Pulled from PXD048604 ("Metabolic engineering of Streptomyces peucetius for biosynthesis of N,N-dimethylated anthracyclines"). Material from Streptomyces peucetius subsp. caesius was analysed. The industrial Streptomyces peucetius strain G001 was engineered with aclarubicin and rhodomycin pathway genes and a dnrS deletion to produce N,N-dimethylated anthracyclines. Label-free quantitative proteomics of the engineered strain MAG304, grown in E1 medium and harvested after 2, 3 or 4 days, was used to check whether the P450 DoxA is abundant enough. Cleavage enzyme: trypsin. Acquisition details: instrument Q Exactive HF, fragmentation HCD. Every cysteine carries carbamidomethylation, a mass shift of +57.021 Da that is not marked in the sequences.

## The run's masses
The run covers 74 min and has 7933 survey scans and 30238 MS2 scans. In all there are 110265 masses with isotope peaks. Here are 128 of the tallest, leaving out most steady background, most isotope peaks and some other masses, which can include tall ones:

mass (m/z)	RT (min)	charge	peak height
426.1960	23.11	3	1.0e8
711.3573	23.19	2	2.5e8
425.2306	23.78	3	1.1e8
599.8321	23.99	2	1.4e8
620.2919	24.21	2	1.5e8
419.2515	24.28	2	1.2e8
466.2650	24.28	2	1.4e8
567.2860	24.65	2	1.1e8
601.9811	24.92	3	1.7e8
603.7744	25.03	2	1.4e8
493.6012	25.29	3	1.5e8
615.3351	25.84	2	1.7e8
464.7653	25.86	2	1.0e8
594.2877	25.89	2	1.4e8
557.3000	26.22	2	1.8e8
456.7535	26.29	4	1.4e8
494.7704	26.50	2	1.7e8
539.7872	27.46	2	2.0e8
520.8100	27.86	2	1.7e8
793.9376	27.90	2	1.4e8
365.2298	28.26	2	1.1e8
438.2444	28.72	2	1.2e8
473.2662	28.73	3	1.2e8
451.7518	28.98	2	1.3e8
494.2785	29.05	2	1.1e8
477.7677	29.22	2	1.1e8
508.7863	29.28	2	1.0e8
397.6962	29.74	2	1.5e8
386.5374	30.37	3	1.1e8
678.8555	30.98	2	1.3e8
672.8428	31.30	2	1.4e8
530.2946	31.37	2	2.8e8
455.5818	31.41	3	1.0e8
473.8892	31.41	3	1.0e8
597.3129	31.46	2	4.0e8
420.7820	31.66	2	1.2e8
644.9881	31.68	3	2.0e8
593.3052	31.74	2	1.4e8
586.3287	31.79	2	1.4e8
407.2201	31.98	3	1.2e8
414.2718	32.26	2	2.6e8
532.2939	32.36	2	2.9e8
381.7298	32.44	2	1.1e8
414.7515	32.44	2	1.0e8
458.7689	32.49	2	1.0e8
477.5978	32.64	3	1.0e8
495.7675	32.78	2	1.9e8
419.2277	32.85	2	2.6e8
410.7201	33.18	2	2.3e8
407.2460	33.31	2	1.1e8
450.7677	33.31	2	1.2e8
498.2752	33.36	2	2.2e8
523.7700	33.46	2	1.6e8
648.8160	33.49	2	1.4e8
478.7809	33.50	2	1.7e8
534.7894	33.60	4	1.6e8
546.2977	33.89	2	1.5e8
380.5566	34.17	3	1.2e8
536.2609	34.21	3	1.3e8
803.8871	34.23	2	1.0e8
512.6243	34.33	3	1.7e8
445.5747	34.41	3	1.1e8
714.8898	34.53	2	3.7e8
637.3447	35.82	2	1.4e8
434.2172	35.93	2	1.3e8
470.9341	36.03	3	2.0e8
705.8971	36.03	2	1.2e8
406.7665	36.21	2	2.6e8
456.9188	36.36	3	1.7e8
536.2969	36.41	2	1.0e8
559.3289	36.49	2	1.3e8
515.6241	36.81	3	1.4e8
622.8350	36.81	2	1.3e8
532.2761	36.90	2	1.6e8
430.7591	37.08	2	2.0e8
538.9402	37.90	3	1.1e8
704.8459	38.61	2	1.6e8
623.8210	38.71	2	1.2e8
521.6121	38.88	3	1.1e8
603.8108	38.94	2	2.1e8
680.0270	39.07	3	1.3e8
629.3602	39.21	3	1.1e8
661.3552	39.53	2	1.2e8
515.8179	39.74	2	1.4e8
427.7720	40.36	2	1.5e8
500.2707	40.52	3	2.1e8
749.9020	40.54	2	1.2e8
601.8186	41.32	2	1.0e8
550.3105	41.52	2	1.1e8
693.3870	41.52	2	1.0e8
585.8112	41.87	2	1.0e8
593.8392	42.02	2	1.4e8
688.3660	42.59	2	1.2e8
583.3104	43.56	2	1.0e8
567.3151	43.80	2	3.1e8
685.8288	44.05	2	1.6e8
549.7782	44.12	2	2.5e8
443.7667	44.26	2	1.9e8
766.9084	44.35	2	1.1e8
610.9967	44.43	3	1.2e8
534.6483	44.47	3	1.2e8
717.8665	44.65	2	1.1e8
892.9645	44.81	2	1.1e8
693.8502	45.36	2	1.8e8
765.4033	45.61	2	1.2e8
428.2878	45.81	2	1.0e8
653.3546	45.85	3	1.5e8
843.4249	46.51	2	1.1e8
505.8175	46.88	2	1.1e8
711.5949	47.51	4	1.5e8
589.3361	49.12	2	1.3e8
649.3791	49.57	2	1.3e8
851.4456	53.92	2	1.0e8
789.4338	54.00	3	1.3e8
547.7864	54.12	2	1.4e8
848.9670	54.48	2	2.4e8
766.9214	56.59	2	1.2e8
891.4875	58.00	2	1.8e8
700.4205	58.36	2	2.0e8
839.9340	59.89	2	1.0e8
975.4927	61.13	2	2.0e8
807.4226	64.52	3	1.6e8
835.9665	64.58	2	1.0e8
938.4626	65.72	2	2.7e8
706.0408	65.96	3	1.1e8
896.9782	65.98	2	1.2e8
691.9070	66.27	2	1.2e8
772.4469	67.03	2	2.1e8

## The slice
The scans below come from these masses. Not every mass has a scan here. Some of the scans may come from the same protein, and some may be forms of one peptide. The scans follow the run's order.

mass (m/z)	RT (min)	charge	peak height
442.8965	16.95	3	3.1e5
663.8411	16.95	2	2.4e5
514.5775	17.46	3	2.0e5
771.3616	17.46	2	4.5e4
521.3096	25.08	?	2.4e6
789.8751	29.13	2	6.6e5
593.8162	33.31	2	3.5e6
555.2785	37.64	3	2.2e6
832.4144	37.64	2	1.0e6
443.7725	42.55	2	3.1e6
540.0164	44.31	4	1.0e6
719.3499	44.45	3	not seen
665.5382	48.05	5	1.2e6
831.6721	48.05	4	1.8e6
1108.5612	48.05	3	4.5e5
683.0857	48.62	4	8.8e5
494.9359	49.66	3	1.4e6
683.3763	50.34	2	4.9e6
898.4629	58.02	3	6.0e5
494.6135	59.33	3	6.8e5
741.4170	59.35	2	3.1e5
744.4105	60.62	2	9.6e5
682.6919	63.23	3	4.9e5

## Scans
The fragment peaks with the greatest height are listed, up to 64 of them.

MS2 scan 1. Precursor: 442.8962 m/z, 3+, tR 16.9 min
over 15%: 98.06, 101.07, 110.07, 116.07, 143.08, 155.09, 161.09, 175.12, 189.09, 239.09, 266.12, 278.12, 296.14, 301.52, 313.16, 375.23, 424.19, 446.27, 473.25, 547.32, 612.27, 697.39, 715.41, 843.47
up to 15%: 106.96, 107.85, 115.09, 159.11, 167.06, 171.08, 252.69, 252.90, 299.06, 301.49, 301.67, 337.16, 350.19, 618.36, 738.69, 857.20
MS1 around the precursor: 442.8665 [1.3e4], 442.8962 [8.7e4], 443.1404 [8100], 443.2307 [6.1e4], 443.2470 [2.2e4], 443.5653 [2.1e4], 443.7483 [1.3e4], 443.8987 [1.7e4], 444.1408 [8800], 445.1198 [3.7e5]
Marked peaks: 175.12 = y1 +R, 375.23 = y3 +TV, 446.27 = y4 +A, 547.32 = y5 +T, 618.36 = y6 +A, 715.41 = y7 +P, 843.47 = y8 +Q, 189.09 = b2 +ST, 612.27 = b6, 697.39 = y7-H2O, 171.08 = b2-H2O, 161.09 = a2, 266.12 = int(HQ), 278.12 = int(SAH-H2O), 296.14 = int(SAH), 337.16 = int(AHQ), 424.19 = int(SAHQ), 101.07 = immonium Q, 110.07 = immonium H
Best candidate: STSAHQPATATVR
Confidence in the match: 0.99

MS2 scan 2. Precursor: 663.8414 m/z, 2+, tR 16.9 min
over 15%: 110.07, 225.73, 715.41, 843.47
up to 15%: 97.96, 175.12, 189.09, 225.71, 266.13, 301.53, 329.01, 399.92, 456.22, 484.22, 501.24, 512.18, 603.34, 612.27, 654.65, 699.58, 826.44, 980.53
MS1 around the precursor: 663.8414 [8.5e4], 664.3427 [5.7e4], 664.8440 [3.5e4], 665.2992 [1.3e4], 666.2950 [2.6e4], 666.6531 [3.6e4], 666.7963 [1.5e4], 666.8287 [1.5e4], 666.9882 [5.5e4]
Same neutral mass as scan 1, in a different charge state and at about the same time. Recurring here: scan 1's b2, b6, y1, y7 and y8.
Marked peaks: 175.12 = y1 +R, 715.41 = y7, 843.47 = y8 +Q, 980.53 = y9 +H, 189.09 = b2 +ST, 484.22 = b5 +SAH, 612.27 = b6 +Q, 826.44 = y8-NH3, 456.22 = a5, 266.13 = int(HQ), 110.07 = immonium H
Best candidate: STSAHQPATATVR
Confidence in the match: 0.90

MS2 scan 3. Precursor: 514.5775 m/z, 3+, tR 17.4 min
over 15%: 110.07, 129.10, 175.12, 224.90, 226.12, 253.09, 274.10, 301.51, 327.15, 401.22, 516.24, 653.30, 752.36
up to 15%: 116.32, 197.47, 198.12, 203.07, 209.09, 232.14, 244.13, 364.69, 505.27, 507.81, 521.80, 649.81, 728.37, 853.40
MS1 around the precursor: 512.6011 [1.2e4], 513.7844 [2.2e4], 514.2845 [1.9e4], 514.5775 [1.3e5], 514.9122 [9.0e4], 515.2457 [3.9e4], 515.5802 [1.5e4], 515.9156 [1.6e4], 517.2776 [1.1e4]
Marked peaks: 175.12 = y1 +R, 401.22 = y3 +PE, 516.24 = y4 +D, 653.30 = y5 +H, 327.15 = y5^2+, 752.36 = y6 +V, 649.81 = y12^2+, 244.13 = b2 +DK, 226.12 = b2-H2O, 203.07 = int(SD), 253.09 = int(HD), 274.10 = int(SDA), 110.07 = immonium H
Best candidate: DKSDAATTVHDPER
Confidence in the match: 0.99

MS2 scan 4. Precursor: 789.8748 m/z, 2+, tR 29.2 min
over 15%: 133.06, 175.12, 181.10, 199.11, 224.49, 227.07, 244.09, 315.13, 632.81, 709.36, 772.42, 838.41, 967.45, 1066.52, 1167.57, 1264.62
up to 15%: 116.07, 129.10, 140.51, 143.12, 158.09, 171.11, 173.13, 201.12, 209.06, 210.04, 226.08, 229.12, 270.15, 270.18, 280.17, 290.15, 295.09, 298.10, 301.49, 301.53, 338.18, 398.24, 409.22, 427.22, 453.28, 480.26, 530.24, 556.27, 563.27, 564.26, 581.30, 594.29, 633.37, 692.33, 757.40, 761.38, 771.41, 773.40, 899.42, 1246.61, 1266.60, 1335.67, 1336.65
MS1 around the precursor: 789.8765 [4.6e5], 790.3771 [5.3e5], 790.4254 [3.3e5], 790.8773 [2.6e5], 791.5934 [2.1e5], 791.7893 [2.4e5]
Marked peaks: 175.12 = y1 +R, 338.18 = y2 +Y, 409.22 = y3 +A, 480.26 = y4 +A, 581.30 = y5 +T, 709.36 = y6 +Q, 838.41 = y7 +E, 967.45 = y8 +E, 1066.52 = y9 +V, 1167.57 = y10 +T, 1264.62 = y11 +P, 632.81 = y11^2+, 1335.67 = y12 +A, 244.09 = b2 +DQ, 315.13 = b3 +A, 158.09 = y1-NH3, 1246.61 = y11-H2O, 226.08 = b2-H2O, 227.07 = b2-NH3, 298.10 = b3-NH3, 594.29 = b6-H2O, 171.11 = int(PT-CO), 173.13 = int(TV-CO), 181.10 = int(PT-H2O), 199.11 = int(PT), 201.12 = int(TV), 229.12 = int(VE), 270.15 = int(APT)
Best candidate: DQAPTVEEQTAAYR
Confidence in the match: 0.99

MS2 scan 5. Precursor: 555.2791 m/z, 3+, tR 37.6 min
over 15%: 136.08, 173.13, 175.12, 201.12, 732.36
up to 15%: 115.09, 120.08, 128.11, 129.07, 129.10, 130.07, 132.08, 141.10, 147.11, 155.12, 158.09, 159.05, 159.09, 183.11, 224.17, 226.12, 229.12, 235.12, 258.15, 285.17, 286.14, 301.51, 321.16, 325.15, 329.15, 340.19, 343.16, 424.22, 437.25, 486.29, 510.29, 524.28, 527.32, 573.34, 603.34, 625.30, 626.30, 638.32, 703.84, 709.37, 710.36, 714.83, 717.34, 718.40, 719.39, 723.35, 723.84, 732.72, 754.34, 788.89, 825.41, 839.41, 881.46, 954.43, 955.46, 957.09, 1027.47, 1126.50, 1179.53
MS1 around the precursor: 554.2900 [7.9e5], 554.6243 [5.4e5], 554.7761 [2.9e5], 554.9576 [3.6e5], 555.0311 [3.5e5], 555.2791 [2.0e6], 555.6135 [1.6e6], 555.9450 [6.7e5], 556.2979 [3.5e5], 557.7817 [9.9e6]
Marked peaks: 175.12 = y1 +R, 437.25 = y3 +VY, 524.28 = y4 +S, 710.36 = y5 +W, 839.41 = y6 +E, 954.43 = y7 +D, 1179.53 = y9 +PQ, 703.84 = y11^2+ +AR, 732.36 = y12^2+ +G, 788.89 = y13^2+ +L, 201.12 = b2 +SL, 258.15 = b3 +G, 158.09 = y1-NH3, 321.16 = y2-NH3, 723.35 = y12-H2O^2+, 723.84 = y12-NH3^2+, 183.11 = b2-H2O, 173.13 = a2, 129.07 = int(GA), 226.12 = int(PQ), 285.17 = int(GAR), 136.08 = immonium Y, 159.09 = immonium W
Best candidate: SLGARPQDEWSVYR
Confidence in the match: 0.99
Source protein: GNAT family N-acetyltransferase (OGH68_16565, A0ABY6I7G1)

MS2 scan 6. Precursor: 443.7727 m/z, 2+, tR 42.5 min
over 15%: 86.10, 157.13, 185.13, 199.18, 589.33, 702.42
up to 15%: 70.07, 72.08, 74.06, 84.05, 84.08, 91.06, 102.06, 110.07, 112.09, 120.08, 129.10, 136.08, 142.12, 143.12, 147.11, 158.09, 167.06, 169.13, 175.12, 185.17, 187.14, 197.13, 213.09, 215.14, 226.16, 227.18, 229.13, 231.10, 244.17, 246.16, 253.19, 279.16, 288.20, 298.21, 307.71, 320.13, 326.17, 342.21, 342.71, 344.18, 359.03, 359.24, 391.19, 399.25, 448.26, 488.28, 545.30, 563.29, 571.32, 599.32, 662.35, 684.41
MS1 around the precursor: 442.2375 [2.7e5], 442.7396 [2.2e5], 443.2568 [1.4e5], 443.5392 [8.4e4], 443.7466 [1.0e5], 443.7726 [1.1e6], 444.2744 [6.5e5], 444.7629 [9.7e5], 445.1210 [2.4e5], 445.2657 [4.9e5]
Marked peaks: 175.12 = y1 +R, 246.16 = y2 +A, 359.24 = y3 +L, 488.28 = y4 +E, 589.33 = y5 +T, 702.42 = y6 +L, 185.13 = b2 +AL, 298.21 = b3 +L, 158.09 = y1-NH3, 229.13 = y2-NH3, 342.21 = y3-NH3, 571.32 = y5-H2O, 684.41 = y6-H2O, 342.71 = y6-H2O^2+, 399.25 = y7-H2O^2+, 157.13 = a2, 187.14 = int(LT-CO), 197.13 = int(LT-H2O), 199.18 = int(LL-CO), 213.09 = int(TE-H2O), 215.14 = int(LT), 227.18 = int(LL), 231.10 = int(TE), 326.17 = int(LTE-H2O), 344.18 = int(LTE), 74.06 = immonium T, 84.05 = immonium E-H2O, 86.10 = immonium L/I, 102.06 = immonium E, 112.09 = immonium R-NH3
Best candidate: ALLTELAR
Confidence in the match: 0.99
Source protein: GNAT family N-acetyltransferase (OGH68_16565, A0ABY6I7G1)

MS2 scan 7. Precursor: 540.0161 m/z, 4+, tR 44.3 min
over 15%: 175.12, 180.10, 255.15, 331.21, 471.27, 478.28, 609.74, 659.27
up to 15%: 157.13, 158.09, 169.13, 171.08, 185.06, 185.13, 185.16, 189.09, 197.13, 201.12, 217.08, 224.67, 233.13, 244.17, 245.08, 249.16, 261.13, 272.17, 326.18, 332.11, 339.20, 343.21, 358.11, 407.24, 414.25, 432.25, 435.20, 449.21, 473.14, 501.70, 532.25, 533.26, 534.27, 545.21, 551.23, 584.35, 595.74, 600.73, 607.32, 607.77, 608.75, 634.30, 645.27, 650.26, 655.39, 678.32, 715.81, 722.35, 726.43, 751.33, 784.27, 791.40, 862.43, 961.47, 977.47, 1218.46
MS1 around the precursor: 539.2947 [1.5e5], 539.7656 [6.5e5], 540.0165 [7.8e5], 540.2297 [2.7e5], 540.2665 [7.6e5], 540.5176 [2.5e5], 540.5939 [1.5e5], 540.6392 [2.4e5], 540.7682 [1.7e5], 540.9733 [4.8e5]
Marked peaks: 175.12 = y1 +R, 272.17 = y2 +P, 343.21 = y3 +A, 414.25 = y4 +A, 471.27 = y5 +G, 584.35 = y6 +I, 655.39 = y7 +A, 726.43 = y8 +A, 217.08 = b2 +TD, 332.11 = b3 +D, 784.27 = b7, 545.21 = b10^2+ +PAH, 1218.46 = b11 +E, 609.74 = b11^2+, 659.27 = b12^2+ +V, 715.81 = b13^2+ +L, 751.33 = b14^2+ +A, 158.09 = y1-NH3, 255.15 = y2-NH3, 326.18 = y3-NH3, 961.47 = y19-H2O^2+, 600.73 = b11-H2O^2+, 650.26 = b12-H2O^2+, 189.09 = a2, 157.13 = int(LA-CO), 185.13 = int(LA), 435.20 = int(EHPA), 534.27 = int(PAHEV)
Best candidate: TDDGEEHPAHEVLAAIGAAPR isolated at M+1
Confidence in the match: 0.99

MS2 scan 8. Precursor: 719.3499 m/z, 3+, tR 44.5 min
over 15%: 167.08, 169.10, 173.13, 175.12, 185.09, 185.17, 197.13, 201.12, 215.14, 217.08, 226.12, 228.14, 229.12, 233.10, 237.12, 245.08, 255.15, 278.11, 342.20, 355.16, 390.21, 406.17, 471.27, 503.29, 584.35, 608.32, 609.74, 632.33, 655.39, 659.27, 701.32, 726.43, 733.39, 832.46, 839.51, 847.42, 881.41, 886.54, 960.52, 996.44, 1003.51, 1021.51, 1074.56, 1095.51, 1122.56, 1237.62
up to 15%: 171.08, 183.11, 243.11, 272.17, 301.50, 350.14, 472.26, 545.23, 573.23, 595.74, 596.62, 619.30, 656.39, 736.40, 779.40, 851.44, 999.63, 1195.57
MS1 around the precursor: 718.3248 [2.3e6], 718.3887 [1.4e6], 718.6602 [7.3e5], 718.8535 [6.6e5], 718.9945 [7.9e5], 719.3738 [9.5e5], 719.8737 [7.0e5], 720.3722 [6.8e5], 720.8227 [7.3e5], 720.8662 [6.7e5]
Marked peaks: 175.12 = y1 +R, 272.17 = y2 +P, 471.27 = y5 +GAA, 584.35 = y6 +I, 655.39 = y7 +A, 726.43 = y8 +A, 839.51 = y9 +L, 217.08 = b2 +TD, 545.23 = b10^2+, 609.74 = b11^2+ +E, 659.27 = b12^2+ +V, 255.15 = y2-NH3, 342.20 = int(EVL)
Best candidate: TDDGEEHPAHEVLAAIGAAPR
Confidence in the match: 0.99

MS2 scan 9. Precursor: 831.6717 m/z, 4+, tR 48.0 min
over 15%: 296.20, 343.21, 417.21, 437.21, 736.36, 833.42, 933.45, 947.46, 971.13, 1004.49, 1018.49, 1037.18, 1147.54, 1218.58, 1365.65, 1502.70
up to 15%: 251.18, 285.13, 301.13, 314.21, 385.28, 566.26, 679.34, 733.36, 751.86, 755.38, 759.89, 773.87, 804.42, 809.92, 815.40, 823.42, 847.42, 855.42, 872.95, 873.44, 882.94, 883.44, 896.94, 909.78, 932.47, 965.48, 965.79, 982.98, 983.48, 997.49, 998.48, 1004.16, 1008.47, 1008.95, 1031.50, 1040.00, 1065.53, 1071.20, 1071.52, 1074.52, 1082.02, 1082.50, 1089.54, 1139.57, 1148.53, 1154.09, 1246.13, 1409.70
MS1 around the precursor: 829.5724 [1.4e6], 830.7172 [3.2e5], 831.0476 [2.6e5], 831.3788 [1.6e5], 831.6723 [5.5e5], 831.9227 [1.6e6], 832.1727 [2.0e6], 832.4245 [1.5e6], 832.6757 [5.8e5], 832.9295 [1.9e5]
Marked peaks: 437.21 = y3 +FDR, 566.26 = y4 +E, 679.34 = y5 +L, 736.36 = y6 +G, 833.42 = y7 +P, 417.21 = y7^2+, 947.46 = y8 +N, 1018.49 = y9 +A, 1147.54 = y10 +E, 1218.58 = y11 +A, 1365.65 = y12 +F, 1502.70 = y13 +H, 751.86 = y13^2+, 847.42 = y22^3+, 971.13 = y26^3+, 1004.16 = y27^3+ +V, 1037.18 = y28^3+ +V, 314.21 = b3 +LTV, 1246.13 = b23^2+, 815.40 = y7-H2O, 296.20 = b3-H2O, 285.13 = int(HF), 301.13 = int(HY)
Best candidate: LTVVNAADRPVQIGSHYHFAEANPGLEFDR
Confidence in the match: 0.99

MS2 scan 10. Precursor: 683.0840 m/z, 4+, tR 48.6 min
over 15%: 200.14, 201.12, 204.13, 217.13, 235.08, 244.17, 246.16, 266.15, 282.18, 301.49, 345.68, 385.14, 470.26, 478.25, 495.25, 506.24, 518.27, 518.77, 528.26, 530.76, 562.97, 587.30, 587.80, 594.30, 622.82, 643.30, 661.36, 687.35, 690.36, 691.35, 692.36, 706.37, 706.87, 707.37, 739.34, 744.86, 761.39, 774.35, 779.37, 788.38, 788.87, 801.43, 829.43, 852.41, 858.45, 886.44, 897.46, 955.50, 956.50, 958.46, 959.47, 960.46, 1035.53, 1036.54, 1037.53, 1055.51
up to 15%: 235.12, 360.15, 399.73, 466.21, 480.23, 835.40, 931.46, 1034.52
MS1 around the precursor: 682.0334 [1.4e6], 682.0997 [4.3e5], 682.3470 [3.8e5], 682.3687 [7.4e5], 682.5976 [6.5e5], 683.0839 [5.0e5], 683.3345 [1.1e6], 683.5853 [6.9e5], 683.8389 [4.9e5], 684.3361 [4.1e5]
Marked peaks: 204.13 = y2 +GK, 506.24 = y5 +CAA, 643.30 = y6 +H, 774.35 = y7 +M, 958.46 = y9 +AL, 1055.51 = y10 +P, 528.26 = y10^2+, 835.40 = y16^2+, 739.34 = b7, 852.41 = b8 +L, 495.25 = b9^2+ +H, 530.76 = b10^2+ +A, 587.30 = b11^2+ +L, 622.82 = b12^2+ +A, 687.35 = b13^2+ +E, 744.86 = b14^2+ +D, 788.38 = b15^2+ +S, 886.44 = b17^2+ +VP, 1036.54 = y20-H2O^2+, 779.37 = b15-H2O^2+, 282.18 = int(PAL), 587.80 = b11^2+ M+1
Best candidate: TGEHSQVLHALAEDSVPALMHCAAGK
Confidence in the match: 0.99

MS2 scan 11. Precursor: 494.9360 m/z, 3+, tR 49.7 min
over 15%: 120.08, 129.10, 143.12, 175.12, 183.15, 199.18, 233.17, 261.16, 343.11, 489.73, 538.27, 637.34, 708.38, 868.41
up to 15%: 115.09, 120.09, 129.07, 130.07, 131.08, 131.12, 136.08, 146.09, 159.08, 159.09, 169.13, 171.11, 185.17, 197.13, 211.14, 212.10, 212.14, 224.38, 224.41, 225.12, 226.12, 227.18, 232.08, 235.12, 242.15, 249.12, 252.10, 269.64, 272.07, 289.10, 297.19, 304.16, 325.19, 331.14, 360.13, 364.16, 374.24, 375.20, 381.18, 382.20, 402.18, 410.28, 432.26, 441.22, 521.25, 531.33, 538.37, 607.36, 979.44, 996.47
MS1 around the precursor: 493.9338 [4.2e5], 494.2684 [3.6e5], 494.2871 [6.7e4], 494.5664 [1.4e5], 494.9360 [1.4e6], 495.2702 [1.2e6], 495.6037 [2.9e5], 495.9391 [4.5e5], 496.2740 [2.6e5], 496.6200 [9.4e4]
Marked peaks: 175.12 = y1 +R, 304.16 = y2 +E, 441.22 = y3 +H, 538.27 = y4 +P, 269.64 = y4^2+, 637.34 = y5 +V, 708.38 = y6 +A, 868.41 = y7 +C, 996.47 = y8 +Q, 261.16 = b2 +LF, 374.24 = b3 +L, 521.25 = y4-NH3, 979.44 = y8-NH3, 489.73 = y8-H2O^2+, 233.17 = a2, 143.12 = int(AV-CO), 169.13 = int(VP-CO), 171.11 = int(AV), 197.13 = int(VP), 199.18 = int(LL-CO), 227.18 = int(LL), 232.08 = int(CA), 235.12 = int(PH), 242.15 = int(LQ), 289.10 = int(QC), 331.14 = int(CAV), 360.13 = int(QCA), 364.16 = int(PHE), 402.18 = int(LQC), 120.08 = immonium F
Best candidate: LFLLQCAVPHER
Confidence in the match: 0.99
Source protein: Methyltransferase (OGH68_20180, A0ABY6I9M4)

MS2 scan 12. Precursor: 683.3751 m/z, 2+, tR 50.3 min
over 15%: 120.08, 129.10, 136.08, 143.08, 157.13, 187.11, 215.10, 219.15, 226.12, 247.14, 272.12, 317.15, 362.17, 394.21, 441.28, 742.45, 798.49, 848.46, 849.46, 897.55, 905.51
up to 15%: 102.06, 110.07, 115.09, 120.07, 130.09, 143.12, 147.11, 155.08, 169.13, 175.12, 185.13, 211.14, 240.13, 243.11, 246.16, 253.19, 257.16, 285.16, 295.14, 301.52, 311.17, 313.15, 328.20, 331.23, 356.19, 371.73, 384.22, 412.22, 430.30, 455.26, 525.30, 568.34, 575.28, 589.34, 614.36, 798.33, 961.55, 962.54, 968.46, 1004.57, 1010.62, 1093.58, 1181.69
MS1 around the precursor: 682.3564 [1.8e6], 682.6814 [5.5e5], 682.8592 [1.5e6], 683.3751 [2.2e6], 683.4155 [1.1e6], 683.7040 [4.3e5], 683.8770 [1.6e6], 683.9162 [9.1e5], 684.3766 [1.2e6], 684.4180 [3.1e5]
Marked peaks: 147.11 = y1 +K, 331.23 = y3 +IA, 430.30 = y4 +V, 742.45 = y7 +PQS, 371.73 = y7^2+, 905.51 = y8 +Y, 1004.57 = y9 +V, 215.10 = b2 +DV, 362.17 = b3 +F, 129.10 = y1-H2O, 130.09 = y1-NH3, 187.11 = a2, 295.14 = int(PQS-H2O), 313.15 = int(PQS), 412.22 = int(PQSV), 525.30 = int(PQSVI), 120.08 = immonium F, 136.08 = immonium Y
Best candidate: DVFVYPQSVIAK
Confidence in the match: 0.99
Source protein: D-inositol 3-phosphate glycosyltransferase (OGH68_11795, A0ABY6I8C1)
Probable co-eluting peptide: ALGGGIVPVSAVVAR (2+), giving 175.12 = y1, 185.13 = b2, 246.16 = y2, 356.19 = b5, 568.34 = b7, 798.49 = y8, 897.55 = y9, 1181.69 = y13

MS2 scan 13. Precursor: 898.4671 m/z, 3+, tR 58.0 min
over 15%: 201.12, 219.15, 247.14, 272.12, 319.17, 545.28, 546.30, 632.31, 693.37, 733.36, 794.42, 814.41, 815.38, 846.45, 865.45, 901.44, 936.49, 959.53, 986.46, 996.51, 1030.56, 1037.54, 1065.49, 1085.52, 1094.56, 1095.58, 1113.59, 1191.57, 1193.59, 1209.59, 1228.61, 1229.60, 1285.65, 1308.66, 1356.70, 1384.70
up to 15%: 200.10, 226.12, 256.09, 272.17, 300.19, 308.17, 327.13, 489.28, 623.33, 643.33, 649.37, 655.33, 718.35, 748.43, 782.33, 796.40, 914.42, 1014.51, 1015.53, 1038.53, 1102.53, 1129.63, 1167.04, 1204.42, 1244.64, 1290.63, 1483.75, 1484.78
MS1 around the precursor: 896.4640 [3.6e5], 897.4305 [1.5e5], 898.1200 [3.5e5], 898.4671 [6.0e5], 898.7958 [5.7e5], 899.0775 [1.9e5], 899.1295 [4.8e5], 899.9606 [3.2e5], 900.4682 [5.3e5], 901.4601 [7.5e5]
Marked peaks: 319.17 = y3 +SGR, 489.28 = y5 +GL, 546.30 = y6 +G, 693.37 = y7 +F, 794.42 = y8 +T, 865.45 = y9 +A, 936.49 = y10 +A, 1037.54 = y11 +T, 1094.56 = y12 +G, 1209.59 = y13 +N[Deamidated], 1308.66 = y14 +V, 201.12 = b2 +SL, 300.19 = b3 +V, 814.41 = b7, 901.44 = b8 +S, 1014.51 = b9 +L, 1113.59 = b10 +V, 1228.61 = b11 +D, 1285.65 = b12 +G, 643.33 = b12^2+, 1384.70 = b13 +V, 1191.57 = y13-H2O, 1290.63 = y14-H2O, 796.40 = b7-H2O, 996.51 = b9-H2O, 1095.58 = b10-H2O, 272.12 = int(VDG)
Best candidate: SLVYVDHSLVDGVVN[Deamidated]GTAATFGGLSGR isolated at M+1
Confidence in the match: 0.85
Source protein: NADH-quinone oxidoreductase subunit L (nuoL, A0ABY6ICP7)

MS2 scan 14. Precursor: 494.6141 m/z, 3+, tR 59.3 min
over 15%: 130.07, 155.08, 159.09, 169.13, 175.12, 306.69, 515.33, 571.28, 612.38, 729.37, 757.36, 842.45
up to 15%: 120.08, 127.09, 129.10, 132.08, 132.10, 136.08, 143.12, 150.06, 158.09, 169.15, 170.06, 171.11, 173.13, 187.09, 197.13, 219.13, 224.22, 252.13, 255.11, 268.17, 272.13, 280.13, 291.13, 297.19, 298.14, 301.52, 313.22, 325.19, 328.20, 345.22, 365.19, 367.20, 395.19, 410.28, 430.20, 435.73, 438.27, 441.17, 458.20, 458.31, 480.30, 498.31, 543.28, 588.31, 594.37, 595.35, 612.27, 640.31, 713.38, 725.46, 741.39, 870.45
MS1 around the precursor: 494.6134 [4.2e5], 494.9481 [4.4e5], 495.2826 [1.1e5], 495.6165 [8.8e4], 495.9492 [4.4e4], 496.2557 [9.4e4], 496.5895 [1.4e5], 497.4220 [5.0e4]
Marked peaks: 175.12 = y1 +R, 345.22 = y3 +GI, 458.31 = y4 +L, 515.33 = y5 +G, 612.38 = y6 +P, 306.69 = y6^2+, 725.46 = y7 +L, 272.13 = b2 +DR, 458.20 = b4 +GE, 571.28 = b5 +L, 757.36 = b6 +W, 870.45 = b7 +L, 435.73 = b7^2+, 158.09 = y1-NH3, 328.20 = y3-NH3, 498.31 = y5-NH3, 595.35 = y6-NH3, 255.11 = b2-NH3, 441.17 = b4-NH3, 430.20 = a4, 729.37 = a6, 842.45 = a7, 127.09 = int(PG-CO), 143.12 = int(GL-CO), 155.08 = int(PG), 171.11 = int(GL), 268.17 = int(LPG), 325.19 = int(PGLG), 438.27 = int(PGLGI), 159.09 = immonium W
Best candidate: DRGELWLPGLGIR
Confidence in the match: 0.99
Source protein: Uncharacterized protein (OGH68_25980, A0ABY6IC49)

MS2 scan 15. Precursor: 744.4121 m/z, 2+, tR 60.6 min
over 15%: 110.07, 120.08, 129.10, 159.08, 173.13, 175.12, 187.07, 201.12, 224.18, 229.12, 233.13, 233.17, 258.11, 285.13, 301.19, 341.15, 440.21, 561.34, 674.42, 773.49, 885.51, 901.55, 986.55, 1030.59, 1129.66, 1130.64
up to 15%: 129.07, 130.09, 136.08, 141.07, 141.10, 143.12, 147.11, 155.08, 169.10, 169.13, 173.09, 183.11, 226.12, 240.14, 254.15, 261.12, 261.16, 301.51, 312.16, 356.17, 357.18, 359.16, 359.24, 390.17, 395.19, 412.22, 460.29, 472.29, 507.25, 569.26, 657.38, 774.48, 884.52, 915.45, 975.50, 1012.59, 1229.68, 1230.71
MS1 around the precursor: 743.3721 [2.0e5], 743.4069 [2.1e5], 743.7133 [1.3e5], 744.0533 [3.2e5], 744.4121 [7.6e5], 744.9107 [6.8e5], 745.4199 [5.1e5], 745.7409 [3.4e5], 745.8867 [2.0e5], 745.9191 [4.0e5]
Marked peaks: 175.12 = y1 +R, 359.24 = y3 +AL, 460.29 = y4 +T, 561.34 = y5 +T, 674.42 = y6 +L, 773.49 = y7 +V, 901.55 = y8 +Q, 1030.59 = y9 +E, 1129.66 = y10 +V, 1230.71 = y11 +T, 187.07 = b2 +GE, 258.11 = b3 +A, 359.16 = b4 +T, 884.52 = y8-NH3, 1012.59 = y9-H2O, 341.15 = b4-H2O, 440.21 = b5-H2O, 569.26 = b6-H2O, 159.08 = a2, 155.08 = int(AT-H2O), 173.09 = int(AT), 173.13 = int(TV-CO), 183.11 = int(TV-H2O), 201.12 = int(TV), 229.12 = int(VE), 357.18 = int(VEQ)
Best candidate: GEATVEQVLTTALR
Confidence in the match: 0.99

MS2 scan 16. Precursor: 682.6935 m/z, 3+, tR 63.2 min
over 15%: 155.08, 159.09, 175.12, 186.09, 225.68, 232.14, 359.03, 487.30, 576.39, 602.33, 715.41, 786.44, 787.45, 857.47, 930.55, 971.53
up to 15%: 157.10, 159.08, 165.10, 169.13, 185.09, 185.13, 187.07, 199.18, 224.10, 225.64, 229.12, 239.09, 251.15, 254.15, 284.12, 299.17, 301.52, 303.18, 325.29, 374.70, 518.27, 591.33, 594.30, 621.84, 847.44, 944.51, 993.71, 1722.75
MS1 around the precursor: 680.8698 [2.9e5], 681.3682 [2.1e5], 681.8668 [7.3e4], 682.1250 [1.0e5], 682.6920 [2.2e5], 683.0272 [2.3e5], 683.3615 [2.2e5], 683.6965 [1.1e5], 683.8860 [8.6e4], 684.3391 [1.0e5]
Marked peaks: none
Best candidate: unassigned

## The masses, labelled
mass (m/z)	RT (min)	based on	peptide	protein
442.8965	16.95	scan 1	STSAHQPATATVR	-
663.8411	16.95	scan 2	STSAHQPATATVR	-
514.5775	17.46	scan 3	DKSDAATTVHDPER	-
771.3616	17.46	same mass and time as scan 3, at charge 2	DKSDAATTVHDPER	-
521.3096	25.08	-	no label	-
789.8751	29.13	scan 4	DQAPTVEEQTAAYR	-
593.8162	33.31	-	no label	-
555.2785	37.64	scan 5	SLGARPQDEWSVYR	GNAT family N-acetyltransferase (A0ABY6I7G1)
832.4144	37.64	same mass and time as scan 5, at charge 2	SLGARPQDEWSVYR	GNAT family N-acetyltransferase (A0ABY6I7G1)
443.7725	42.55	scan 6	ALLTELAR	GNAT family N-acetyltransferase (A0ABY6I7G1)
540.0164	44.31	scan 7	TDDGEEHPAHEVLAAIGAAPR isolated at M+1	-
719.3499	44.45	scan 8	TDDGEEHPAHEVLAAIGAAPR	-
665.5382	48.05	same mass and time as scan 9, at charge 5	LTVVNAADRPVQIGSHYHFAEANPGLEFDR	-
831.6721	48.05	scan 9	LTVVNAADRPVQIGSHYHFAEANPGLEFDR	-
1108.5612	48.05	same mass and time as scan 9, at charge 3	LTVVNAADRPVQIGSHYHFAEANPGLEFDR	-
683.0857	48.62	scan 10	TGEHSQVLHALAEDSVPALMHCAAGK	-
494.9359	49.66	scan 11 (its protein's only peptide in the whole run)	LFLLQCAVPHER	Methyltransferase (A0ABY6I9M4) (rests on one peptide)
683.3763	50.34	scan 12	DVFVYPQSVIAK	D-inositol 3-phosphate glycosyltransferase (A0ABY6I8C1)
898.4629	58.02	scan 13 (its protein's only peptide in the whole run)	SLVYVDHSLVDGVVN[Deamidated]GTAATFGGLSGR isolated at M+1	nuoL (rests on one peptide)
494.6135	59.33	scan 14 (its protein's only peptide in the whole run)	DRGELWLPGLGIR	Uncharacterized protein (A0ABY6IC49) (rests on one peptide)
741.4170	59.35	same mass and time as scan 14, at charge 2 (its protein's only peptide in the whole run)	DRGELWLPGLGIR	Uncharacterized protein (A0ABY6IC49) (rests on one peptide)
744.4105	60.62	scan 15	GEATVEQVLTTALR	-
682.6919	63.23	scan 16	no label	-

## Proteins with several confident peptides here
- Scans 5 and 6: 2 peptides of GNAT family N-acetyltransferase (OGH68_16565, A0ABY6I7G1). These scans cover residues 98-105 and 132-145 of its 156 residues.